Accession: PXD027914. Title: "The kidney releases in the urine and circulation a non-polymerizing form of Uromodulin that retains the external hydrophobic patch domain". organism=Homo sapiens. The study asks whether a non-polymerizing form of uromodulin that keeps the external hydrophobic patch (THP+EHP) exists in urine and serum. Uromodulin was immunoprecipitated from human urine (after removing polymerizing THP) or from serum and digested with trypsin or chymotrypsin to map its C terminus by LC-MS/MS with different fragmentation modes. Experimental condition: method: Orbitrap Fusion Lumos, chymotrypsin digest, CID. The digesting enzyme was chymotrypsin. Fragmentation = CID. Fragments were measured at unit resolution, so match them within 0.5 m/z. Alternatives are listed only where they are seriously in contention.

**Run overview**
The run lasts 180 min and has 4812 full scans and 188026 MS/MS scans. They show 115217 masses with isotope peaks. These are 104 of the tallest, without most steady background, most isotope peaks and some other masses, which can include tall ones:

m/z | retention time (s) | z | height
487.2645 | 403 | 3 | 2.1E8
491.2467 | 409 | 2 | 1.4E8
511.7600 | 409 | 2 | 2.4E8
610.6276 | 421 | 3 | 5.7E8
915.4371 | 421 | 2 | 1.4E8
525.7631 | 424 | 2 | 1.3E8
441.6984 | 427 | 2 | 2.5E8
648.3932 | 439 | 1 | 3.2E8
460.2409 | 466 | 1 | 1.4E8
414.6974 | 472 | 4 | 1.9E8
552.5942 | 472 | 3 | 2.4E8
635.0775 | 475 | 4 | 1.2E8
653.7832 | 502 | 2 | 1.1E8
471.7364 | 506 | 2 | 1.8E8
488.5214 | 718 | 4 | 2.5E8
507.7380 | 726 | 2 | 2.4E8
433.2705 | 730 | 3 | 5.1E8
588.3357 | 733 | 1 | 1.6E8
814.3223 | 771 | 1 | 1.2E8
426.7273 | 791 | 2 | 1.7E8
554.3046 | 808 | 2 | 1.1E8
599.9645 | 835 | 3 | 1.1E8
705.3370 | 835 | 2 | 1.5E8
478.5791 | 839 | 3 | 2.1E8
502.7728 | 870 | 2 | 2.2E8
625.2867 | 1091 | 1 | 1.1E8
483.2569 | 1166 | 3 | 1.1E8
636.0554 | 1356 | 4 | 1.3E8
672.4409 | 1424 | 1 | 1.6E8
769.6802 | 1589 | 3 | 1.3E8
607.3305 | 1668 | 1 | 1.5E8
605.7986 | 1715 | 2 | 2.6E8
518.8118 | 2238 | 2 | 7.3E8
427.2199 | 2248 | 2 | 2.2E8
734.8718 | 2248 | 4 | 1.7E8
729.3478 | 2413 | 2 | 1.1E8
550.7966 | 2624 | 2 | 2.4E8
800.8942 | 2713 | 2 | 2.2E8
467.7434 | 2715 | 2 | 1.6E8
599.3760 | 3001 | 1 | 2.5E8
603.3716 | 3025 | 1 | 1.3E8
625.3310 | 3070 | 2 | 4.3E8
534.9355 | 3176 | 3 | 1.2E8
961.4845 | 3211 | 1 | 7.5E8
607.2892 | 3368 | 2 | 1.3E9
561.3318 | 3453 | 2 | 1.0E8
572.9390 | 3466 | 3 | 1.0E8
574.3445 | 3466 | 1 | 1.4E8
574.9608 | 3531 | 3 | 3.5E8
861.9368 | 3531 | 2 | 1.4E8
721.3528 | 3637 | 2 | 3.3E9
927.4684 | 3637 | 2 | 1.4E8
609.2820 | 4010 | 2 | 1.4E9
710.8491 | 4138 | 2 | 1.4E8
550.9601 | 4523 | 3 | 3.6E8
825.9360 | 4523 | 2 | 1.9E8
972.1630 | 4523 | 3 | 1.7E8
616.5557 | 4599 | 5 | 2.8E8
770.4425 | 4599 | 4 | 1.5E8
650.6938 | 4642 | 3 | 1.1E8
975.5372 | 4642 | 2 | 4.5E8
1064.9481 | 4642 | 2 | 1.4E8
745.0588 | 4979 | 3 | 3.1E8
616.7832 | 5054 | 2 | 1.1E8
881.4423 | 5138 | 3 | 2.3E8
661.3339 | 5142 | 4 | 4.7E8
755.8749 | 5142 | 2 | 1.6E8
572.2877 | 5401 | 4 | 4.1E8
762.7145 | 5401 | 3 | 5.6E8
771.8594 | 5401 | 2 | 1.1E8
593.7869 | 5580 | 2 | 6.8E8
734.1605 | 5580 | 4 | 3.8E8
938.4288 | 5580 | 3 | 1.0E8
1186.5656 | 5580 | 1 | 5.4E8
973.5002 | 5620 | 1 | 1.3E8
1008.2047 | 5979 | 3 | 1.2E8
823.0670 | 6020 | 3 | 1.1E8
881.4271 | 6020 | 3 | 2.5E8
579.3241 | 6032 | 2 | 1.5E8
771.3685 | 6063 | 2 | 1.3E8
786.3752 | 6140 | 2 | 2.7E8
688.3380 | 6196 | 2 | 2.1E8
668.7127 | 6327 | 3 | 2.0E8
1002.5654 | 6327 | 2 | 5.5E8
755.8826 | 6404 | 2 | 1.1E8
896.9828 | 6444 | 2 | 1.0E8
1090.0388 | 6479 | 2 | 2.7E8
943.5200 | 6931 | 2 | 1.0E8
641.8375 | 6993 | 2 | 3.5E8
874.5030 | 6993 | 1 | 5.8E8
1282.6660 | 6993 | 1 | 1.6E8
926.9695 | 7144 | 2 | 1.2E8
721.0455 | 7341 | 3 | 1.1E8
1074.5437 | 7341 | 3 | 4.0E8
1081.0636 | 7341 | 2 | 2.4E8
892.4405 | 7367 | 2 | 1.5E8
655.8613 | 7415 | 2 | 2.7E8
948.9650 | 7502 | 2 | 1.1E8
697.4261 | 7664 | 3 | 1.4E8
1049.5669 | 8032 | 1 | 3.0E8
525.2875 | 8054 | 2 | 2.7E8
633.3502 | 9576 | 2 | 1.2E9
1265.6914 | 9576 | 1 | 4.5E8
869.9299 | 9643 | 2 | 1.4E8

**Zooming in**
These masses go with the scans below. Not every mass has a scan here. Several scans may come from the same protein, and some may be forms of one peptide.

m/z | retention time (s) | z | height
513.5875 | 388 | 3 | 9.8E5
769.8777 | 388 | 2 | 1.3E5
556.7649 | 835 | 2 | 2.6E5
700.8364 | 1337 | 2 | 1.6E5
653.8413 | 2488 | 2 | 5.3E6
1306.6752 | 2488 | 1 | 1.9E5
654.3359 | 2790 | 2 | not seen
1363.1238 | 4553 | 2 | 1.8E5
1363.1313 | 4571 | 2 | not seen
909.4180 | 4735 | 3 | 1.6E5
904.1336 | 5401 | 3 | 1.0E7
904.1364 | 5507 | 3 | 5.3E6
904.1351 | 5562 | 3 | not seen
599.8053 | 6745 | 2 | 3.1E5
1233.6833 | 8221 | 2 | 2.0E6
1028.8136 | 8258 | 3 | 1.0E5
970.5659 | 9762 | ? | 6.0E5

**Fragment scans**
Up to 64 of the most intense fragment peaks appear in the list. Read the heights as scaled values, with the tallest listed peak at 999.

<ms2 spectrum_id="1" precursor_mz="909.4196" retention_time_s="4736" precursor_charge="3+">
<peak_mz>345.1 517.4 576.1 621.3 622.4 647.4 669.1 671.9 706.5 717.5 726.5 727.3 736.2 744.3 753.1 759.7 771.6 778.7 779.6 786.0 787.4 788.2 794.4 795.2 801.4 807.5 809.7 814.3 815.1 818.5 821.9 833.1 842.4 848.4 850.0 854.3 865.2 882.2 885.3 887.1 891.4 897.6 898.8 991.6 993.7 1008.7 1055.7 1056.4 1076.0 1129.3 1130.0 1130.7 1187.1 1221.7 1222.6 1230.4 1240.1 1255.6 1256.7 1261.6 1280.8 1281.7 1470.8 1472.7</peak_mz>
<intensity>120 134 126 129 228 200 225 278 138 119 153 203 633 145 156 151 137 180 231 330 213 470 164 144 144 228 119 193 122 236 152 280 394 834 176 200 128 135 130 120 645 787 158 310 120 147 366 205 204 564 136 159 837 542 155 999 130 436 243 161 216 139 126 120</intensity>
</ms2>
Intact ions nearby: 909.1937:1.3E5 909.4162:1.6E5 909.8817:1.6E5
Sequence: FVDDVEVHTAQTQPREEQFN(+0.98)STF via the M+1 peak, probability 0.75; else FVDDVEVHTAQTQPREEQ(+0.98)FNSTF via the M+1 peak, probability 0.10
Interpreted peaks under the best match: {"576.1": "b5", "621.3": "b11 2+", "671.9": "b12 2+", "717.5": "y18 3+", "736.2": "b13 2+", "744.3": "y6", "842.4": "y14 2+", "991.6": "b17 2+", "1055.7": "b18 2+", "1129.3": "b19 2+", "1230.4": "b21 2+", "1240.1": "y21 2+", "1255.6": "y10", "1256.7": "y10 M+1", "1280.8": "b22 2+ or y22-H2O 2+", "1470.8": "b13"}

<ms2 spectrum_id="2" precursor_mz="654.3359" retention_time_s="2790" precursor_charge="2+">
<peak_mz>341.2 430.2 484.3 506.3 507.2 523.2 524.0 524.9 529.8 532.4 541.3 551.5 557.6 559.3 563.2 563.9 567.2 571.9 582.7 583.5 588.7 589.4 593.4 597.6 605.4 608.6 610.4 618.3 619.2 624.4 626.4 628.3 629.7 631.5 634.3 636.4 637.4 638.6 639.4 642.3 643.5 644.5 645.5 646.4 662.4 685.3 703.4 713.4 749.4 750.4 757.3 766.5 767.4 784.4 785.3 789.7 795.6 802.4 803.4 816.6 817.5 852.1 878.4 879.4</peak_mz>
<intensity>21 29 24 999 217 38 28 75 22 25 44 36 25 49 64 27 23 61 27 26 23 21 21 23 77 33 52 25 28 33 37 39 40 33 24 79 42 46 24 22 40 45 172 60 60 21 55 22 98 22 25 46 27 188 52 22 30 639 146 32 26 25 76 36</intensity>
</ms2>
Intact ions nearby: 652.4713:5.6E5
Sequence: AASSLQ(+0.98)SGVPSRF, probability 0.99
From: Immunoglobulin kappa variable 1-39 (IGKV1-39, P01597) (or a close relative)
Interpreted peaks: {"430.2": "b5", "506.3": "y4", "507.2": "y4 M+1", "541.3": "b6-H2O", "559.3": "b6", "605.4": "y5", "628.3": "b7-H2O", "645.5": "prec-H2O 2+", "662.4": "y6", "685.3": "b8-H2O", "703.4": "b8", "749.4": "y7", "750.4": "y7 M+1", "784.4": "b9-H2O", "802.4": "b9", "803.4": "b9 M+1", "878.4": "y8", "879.4": "y8 M+1"}

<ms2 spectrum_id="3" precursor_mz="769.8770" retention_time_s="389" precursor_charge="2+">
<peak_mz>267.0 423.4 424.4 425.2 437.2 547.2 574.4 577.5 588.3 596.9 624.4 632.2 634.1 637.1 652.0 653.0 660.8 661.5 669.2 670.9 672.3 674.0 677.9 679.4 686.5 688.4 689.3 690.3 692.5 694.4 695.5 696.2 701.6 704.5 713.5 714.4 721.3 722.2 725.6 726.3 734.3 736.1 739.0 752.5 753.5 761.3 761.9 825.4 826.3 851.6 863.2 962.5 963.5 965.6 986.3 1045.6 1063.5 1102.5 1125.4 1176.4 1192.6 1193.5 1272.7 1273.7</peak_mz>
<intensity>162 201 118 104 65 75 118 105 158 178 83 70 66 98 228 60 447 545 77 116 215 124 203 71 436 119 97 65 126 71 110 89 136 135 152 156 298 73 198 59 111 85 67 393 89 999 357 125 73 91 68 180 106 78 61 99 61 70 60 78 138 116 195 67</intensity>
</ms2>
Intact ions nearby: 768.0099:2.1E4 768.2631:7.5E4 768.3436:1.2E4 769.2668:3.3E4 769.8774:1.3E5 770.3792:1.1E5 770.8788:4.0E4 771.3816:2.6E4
Sequence: HEGLHNHHTEKSL, probability 0.99
Interpreted peaks: {"267.0": "b2", "437.2": "b4", "574.4": "b5", "577.5": "y5", "596.9": "b10 2+", "637.1": "y11 2+", "660.8": "b11 2+", "688.4": "b6", "701.6": "y12 2+", "704.5": "b12 2+", "714.4": "y6", "761.3": "prec-H2O 2+", "825.4": "b7", "826.3": "b7 M+1", "851.6": "y7", "962.5": "b8", "963.5": "b8 M+1", "965.6": "y8", "1045.6": "b9-H2O", "1063.5": "b9", "1102.5": "y9", "1192.6": "b10", "1193.5": "b10 M+1", "1272.7": "y11", "1273.7": "y11 M+1"}

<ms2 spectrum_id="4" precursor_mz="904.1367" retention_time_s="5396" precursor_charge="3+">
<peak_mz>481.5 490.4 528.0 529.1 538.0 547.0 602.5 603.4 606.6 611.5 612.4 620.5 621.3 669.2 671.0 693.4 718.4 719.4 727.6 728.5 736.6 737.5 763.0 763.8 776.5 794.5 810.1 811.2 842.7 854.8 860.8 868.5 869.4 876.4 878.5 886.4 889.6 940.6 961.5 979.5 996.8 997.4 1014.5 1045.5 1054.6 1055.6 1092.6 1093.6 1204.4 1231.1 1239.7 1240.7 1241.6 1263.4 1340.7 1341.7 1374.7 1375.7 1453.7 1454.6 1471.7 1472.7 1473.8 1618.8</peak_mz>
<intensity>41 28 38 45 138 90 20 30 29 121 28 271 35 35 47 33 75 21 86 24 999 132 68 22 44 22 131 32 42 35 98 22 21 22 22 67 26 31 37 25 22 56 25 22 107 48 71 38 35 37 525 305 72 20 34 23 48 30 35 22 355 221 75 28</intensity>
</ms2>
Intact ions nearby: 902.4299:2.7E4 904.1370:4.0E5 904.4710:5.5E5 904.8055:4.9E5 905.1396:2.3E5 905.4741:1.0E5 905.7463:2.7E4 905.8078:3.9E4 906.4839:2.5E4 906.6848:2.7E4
Sequence: KTKM(+15.99)GERQRAREMTEVLPSQRY, probability 0.40; else KTKMGERQRAREM(+15.99)TEVLPSQRY, probability 0.40; else KTHLEMKKMISEVTGGVSDTISYR, probability 0.05; else something unlisted, probability 0.15
From: SEC14-like protein 6 (SEC14L6, B5MCN3), if the peptide is right
Interpreted peaks under the best match: {"547.0": "y9 2+", "810.1": "b13 2+", "860.8": "b14 2+", "868.5": "y14 2+", "1092.6": "y9", "1093.6": "y9 M+1", "1618.8": "b13"}

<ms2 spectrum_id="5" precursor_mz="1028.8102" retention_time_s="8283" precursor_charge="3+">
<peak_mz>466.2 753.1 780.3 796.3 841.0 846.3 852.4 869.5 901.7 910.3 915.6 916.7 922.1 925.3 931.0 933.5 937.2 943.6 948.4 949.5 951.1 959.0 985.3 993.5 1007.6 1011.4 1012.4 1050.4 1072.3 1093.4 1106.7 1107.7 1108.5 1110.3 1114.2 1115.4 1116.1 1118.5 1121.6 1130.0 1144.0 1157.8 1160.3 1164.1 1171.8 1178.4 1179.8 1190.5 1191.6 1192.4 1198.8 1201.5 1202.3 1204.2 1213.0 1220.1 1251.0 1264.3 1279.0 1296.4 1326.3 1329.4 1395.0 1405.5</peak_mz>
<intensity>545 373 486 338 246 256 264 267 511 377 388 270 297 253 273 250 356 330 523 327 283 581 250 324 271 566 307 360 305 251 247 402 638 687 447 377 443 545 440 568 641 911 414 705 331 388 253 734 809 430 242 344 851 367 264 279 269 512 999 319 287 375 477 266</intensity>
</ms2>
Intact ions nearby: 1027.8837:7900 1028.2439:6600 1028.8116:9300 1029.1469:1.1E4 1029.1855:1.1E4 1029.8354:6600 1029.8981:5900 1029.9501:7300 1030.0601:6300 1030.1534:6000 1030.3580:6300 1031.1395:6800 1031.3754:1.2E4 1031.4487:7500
Sequence: QSALTQPPSASGSPGQSVTISC(+57.02)TGTSSDVGGY, probability 0.60; else something unlisted, probability 0.40
From: Immunoglobulin lambda variable 2-8 (IGLV2-8, P01709), if the peptide is right
Interpreted peaks: {"841.0": "b18 2+", "910.3": "b9", "925.3": "y10-H2O", "943.6": "y10", "948.4": "b20 2+", "1190.5": "y12", "1201.5": "b25 2+"}

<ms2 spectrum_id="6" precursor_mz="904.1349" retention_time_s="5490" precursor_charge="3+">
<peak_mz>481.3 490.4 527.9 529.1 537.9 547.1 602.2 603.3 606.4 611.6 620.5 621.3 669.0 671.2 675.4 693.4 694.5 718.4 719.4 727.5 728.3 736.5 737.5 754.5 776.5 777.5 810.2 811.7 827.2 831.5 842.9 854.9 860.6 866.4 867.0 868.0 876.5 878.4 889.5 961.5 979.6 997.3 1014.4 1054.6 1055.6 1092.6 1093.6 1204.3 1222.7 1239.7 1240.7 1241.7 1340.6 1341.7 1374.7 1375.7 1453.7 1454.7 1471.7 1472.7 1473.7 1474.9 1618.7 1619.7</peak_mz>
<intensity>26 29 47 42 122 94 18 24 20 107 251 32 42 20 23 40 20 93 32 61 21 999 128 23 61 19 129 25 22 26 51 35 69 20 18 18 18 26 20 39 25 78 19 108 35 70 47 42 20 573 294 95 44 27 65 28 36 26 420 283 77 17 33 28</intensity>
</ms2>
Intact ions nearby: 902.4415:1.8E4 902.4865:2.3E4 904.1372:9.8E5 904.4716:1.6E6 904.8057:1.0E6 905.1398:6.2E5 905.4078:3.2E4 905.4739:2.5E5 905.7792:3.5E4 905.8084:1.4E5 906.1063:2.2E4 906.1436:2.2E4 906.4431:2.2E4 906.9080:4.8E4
Sequence: KTKMGERQRAREM(+15.99)TEVLPSQRY, probability 0.70; else KTKM(+15.99)GERQRAREMTEVLPSQRY, probability 0.10; else DIM(+15.99)RADYIPSHRHSAIIVPSYRP, probability 0.05
From: SEC14-like protein 6 (SEC14L6, B5MCN3), if the peptide is right
Interpreted peaks under the best match: {"537.9": "y9-H2O 2+", "547.1": "y9 2+", "620.5": "y10 2+", "675.4": "b6", "736.5": "b12 2+", "810.2": "b13 2+", "831.5": "b7", "860.6": "b14 2+", "1092.6": "y9", "1093.6": "y9 M+1", "1239.7": "y10", "1240.7": "y10 M+1", "1471.7": "b12", "1472.7": "b12 M+1", "1618.7": "b13", "1619.7": "b13 M+1"}

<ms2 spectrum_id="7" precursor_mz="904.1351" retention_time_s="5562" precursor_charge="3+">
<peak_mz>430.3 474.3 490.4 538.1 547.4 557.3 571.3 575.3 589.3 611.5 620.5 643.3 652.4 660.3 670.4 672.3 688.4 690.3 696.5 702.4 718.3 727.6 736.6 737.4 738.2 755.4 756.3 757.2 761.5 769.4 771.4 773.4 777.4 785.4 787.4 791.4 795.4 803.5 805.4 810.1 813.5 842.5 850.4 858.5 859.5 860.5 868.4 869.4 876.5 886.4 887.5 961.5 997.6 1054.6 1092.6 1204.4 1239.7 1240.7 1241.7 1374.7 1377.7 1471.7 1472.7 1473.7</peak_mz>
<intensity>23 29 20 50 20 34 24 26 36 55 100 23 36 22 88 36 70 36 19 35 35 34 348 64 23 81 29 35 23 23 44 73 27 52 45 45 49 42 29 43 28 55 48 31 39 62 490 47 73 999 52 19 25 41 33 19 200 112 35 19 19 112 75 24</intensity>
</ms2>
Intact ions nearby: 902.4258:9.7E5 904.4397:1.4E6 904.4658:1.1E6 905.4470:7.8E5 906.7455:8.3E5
Sequence: KTKMGERQRAREM(+15.99)TEVLPSQRY, probability 0.60; else LLLGC(+57.02)LVALGVQYHRDPSHSTC(+57.02)LT, probability 0.20; else something unlisted, probability 0.20
From: SEC14-like protein 6 (SEC14L6, B5MCN3), if the peptide is right
Interpreted peaks under the best match: {"620.5": "y10 2+", "736.6": "b12 2+", "810.1": "b13 2+", "813.5": "b7-H2O", "860.5": "b14 2+", "876.5": "y14 2+", "1092.6": "y9", "1239.7": "y10", "1240.7": "y10 M+1", "1471.7": "b12", "1472.7": "b12 M+1"}

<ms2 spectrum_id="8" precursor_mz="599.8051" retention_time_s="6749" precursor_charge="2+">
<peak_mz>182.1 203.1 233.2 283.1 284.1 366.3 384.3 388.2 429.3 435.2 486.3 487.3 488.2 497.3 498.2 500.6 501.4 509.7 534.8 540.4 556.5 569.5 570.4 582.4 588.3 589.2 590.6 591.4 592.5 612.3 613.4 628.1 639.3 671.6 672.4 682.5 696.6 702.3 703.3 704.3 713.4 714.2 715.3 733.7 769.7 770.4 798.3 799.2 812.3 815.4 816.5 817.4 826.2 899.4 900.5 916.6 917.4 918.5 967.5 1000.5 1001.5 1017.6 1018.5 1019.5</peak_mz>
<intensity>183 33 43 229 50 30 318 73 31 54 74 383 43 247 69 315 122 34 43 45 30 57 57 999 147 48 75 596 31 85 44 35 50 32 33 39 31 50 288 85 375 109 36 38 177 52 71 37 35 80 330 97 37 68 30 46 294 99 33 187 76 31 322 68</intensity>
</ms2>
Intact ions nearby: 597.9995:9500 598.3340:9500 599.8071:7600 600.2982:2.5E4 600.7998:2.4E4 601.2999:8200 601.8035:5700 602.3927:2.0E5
Sequence: IC(+57.02)LVTDLTTY, probability 0.99
Interpreted peaks: {"182.1": "y1", "283.1": "y2", "384.3": "y3", "486.3": "b4", "497.3": "y4", "498.2": "y4 M+1", "612.3": "y5", "613.4": "y5 M+1", "702.3": "b6", "713.4": "y6", "714.2": "y6 M+1", "812.3": "y7", "815.4": "b7", "916.6": "b8", "1000.5": "b9-NH3", "1001.5": "b9-NH3 M+1", "1017.6": "b9"}

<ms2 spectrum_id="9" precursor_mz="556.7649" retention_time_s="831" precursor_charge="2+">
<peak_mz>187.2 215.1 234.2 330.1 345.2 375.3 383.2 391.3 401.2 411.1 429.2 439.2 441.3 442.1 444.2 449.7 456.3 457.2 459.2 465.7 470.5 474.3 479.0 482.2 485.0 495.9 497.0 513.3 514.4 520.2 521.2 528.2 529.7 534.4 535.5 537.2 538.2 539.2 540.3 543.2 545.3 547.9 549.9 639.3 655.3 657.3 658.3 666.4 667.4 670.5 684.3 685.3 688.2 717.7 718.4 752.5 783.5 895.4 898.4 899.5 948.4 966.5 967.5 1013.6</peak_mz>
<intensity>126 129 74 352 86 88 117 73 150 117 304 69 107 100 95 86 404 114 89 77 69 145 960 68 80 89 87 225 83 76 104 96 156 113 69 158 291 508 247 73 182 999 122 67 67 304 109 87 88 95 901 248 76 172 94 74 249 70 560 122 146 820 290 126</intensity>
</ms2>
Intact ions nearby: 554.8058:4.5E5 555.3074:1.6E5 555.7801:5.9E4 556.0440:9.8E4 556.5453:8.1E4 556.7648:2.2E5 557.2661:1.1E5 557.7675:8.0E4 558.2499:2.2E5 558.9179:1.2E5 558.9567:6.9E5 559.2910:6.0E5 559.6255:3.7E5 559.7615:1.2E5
Sequence: VDDVEVHTAQ, probability 0.99
Interpreted peaks: {"187.2": "a2", "215.1": "b2", "330.1": "b3", "401.2": "a4", "429.2": "b4", "439.2": "y4-NH3", "456.3": "y4", "457.2": "y4 M+1", "547.9": "prec-H2O 2+", "639.3": "b6-H2O", "657.3": "b6", "658.3": "b6 M+1", "666.4": "y6-H2O", "684.3": "y6", "685.3": "y6 M+1", "783.5": "y7", "895.4": "b8", "898.4": "y8", "899.5": "y8 M+1", "948.4": "b9-H2O", "966.5": "b9", "967.5": "b9 M+1", "1013.6": "y9"}

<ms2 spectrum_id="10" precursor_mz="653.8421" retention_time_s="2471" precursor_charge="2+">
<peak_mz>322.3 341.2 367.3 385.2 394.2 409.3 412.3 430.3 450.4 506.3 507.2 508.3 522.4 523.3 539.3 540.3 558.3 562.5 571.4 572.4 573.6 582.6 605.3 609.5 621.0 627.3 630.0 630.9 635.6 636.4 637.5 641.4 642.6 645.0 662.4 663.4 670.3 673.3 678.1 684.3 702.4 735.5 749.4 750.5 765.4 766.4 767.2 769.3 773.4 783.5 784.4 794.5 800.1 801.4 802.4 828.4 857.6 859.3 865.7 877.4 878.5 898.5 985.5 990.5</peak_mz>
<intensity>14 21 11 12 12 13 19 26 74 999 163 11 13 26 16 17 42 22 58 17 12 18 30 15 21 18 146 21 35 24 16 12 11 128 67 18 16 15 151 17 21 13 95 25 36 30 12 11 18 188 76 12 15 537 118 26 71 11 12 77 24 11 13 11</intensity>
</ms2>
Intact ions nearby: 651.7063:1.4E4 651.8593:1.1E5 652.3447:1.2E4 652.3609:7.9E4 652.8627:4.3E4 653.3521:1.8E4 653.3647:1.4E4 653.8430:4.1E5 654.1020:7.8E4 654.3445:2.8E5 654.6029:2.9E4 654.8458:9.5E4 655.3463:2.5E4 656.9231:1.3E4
Relative to scan 2, this peptide measures about 0.99 Da lighter. The peaks in common include that scan's b5, y4, y5, y6 and y7.
Sequence: AASSLQSGVPSRF, probability 0.99
From: Immunoglobulin kappa variable 1-39 (IGKV1-39, P01597) (or a close relative)
Interpreted peaks: {"430.3": "b5", "506.3": "y4", "507.2": "y4 M+1", "558.3": "b6", "605.3": "y5", "645.0": "prec-H2O 2+", "662.4": "y6", "663.4": "y6 M+1", "702.4": "b8", "749.4": "y7", "750.5": "y7 M+1", "783.5": "b9-H2O", "801.4": "b9", "802.4": "b9 M+1", "877.4": "y8", "878.5": "y8 M+1"}

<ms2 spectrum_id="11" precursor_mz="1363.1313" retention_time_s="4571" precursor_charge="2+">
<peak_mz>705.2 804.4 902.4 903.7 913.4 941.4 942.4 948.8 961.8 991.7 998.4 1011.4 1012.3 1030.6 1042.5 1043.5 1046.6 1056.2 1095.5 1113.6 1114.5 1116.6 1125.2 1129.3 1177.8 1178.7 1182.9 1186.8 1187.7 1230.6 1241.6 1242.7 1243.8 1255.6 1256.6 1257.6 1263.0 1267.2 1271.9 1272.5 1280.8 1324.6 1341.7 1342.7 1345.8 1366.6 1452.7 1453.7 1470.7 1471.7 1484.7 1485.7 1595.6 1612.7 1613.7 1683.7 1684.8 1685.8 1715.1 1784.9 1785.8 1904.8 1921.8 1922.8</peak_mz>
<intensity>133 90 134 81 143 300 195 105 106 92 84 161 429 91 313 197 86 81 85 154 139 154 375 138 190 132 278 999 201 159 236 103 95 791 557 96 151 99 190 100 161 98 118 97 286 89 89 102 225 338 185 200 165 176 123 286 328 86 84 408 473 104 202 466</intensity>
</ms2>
Sequence: FVDDVEVHTAQTQPREEQ(+0.98)FNSTF, probability 0.50; else FVDDVEVHTAQTQPREEQFN(+0.98)STF, probability 0.35; else something unlisted, probability 0.15
Interpreted peaks under the best match: {"705.2": "b6", "804.4": "b7", "913.4": "a8", "941.4": "b8", "942.4": "b8 M+1", "1042.5": "b9", "1043.5": "b9 M+1", "1095.5": "b10-H2O", "1113.6": "b10", "1125.2": "y19 2+", "1186.8": "b20 2+", "1241.6": "b11", "1242.7": "b11 M+1", "1255.6": "y10", "1256.6": "y10 M+1", "1280.8": "b22 2+ or y22-H2O 2+", "1324.6": "b12-H2O", "1452.7": "b13-H2O", "1453.7": "b13-NH3", "1470.7": "b13", "1484.7": "y12", "1485.7": "y12 M+1", "1595.6": "y13-NH3", "1612.7": "y13", "1613.7": "y13 M+1", "1683.7": "y14", "1684.8": "y14 M+1", "1784.9": "y15", "1785.8": "y15 M+1", "1921.8": "y16"}

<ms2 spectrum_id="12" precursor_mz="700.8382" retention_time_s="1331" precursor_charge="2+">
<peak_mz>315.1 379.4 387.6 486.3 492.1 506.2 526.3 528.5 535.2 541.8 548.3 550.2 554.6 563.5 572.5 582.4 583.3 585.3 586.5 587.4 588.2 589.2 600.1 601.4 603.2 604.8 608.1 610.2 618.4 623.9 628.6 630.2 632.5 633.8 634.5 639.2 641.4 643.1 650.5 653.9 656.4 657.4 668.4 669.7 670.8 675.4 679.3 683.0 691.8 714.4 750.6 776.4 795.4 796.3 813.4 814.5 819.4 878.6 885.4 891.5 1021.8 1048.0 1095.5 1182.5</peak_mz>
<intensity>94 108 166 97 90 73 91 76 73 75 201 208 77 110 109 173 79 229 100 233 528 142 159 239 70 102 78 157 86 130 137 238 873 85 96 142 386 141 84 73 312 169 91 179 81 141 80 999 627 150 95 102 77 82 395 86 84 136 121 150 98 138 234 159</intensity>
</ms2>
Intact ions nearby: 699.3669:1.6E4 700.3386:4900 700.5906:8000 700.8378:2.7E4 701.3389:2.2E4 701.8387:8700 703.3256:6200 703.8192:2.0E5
Sequence: TQPPSASGSPGQSVT, probability 0.90
From: Immunoglobulin lambda variable 2-8 (IGLV2-8, P01709)
Interpreted peaks: {"582.4": "b6", "583.3": "b6 M+1", "588.2": "y6", "589.2": "y6 M+1", "675.4": "y7", "691.8": "prec-H2O 2+", "795.4": "b9-H2O", "796.3": "b9-NH3", "813.4": "b9", "814.5": "b9 M+1", "819.4": "y9", "1095.5": "b12", "1182.5": "b13"}

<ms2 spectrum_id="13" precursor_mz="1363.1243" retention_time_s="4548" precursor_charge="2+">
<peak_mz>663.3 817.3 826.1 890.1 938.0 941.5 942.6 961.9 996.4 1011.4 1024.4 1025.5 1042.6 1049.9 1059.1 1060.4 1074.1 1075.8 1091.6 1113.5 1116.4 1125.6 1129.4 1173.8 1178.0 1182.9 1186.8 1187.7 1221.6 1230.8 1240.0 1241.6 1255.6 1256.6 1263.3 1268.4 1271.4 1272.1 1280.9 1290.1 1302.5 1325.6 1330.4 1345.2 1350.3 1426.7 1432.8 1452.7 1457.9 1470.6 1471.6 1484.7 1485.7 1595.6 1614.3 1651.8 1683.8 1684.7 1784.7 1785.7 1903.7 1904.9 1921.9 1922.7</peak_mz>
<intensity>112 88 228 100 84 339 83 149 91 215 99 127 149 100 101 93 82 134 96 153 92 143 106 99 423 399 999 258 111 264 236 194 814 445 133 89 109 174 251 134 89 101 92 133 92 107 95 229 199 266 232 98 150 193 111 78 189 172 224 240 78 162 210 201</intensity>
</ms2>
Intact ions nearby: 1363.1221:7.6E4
Sequence: FVDDVEVHTAQTQPREEQFN(+0.98)STF, probability 0.50; else FVDDVEVHTAQTQPREEQ(+0.98)FNSTF, probability 0.40
Interpreted peaks under the best match: {"941.5": "b8", "942.6": "b8 M+1", "1042.6": "b9", "1113.5": "b10", "1182.9": "y20 2+", "1186.8": "b20 2+", "1240.0": "y21 2+", "1241.6": "b11", "1255.6": "y10", "1256.6": "y10 M+1", "1325.6": "b12-NH3", "1452.7": "b13-H2O", "1470.6": "b13", "1471.6": "b13 M+1", "1484.7": "y12", "1683.8": "y14", "1684.7": "y14 M+1", "1784.7": "y15", "1785.7": "y15 M+1", "1903.7": "y16-H2O", "1921.9": "y16", "1922.7": "y16 M+1"}

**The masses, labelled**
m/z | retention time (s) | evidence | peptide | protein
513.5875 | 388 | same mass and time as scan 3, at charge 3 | HEGLHNHHTEKSL | -
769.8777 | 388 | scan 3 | HEGLHNHHTEKSL | -
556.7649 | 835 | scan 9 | VDDVEVHTAQ | -
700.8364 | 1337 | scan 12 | TQPPSASGSPGQSVT | IGLV2-8
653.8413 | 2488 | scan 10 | AASSLQSGVPSRF | IGKV1-39 (or a close relative)
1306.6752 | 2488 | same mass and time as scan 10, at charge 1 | AASSLQSGVPSRF | IGKV1-39 (or a close relative)
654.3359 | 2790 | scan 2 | AASSLQ(+0.98)SGVPSRF | IGKV1-39 (or a close relative)
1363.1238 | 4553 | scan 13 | FVDDVEVHTAQTQPREEQFN(+0.98)STF (site uncertain) | -
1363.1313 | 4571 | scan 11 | FVDDVEVHTAQTQPREEQ(+0.98)FNSTF (site uncertain) | -
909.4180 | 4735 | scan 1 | FVDDVEVHTAQTQPREEQFN(+0.98)STF via the M+1 peak (uncertain) | -
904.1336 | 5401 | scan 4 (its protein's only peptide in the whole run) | KTKM(+15.99)GERQRAREMTEVLPSQRY (only a guess) | SEC14L6, if the peptide is right (rests on one peptide)
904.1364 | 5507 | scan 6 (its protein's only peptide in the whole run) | KTKMGERQRAREM(+15.99)TEVLPSQRY (uncertain) | SEC14L6, if the peptide is right (rests on one peptide)
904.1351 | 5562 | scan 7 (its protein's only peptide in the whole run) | KTKMGERQRAREM(+15.99)TEVLPSQRY (uncertain) | SEC14L6, if the peptide is right (rests on one peptide)
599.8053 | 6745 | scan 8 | IC(+57.02)LVTDLTTY | -
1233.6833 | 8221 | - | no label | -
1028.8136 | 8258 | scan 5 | QSALTQPPSASGSPGQSVTISC(+57.02)TGTSSDVGGY (uncertain) | IGLV2-8, if the peptide is right
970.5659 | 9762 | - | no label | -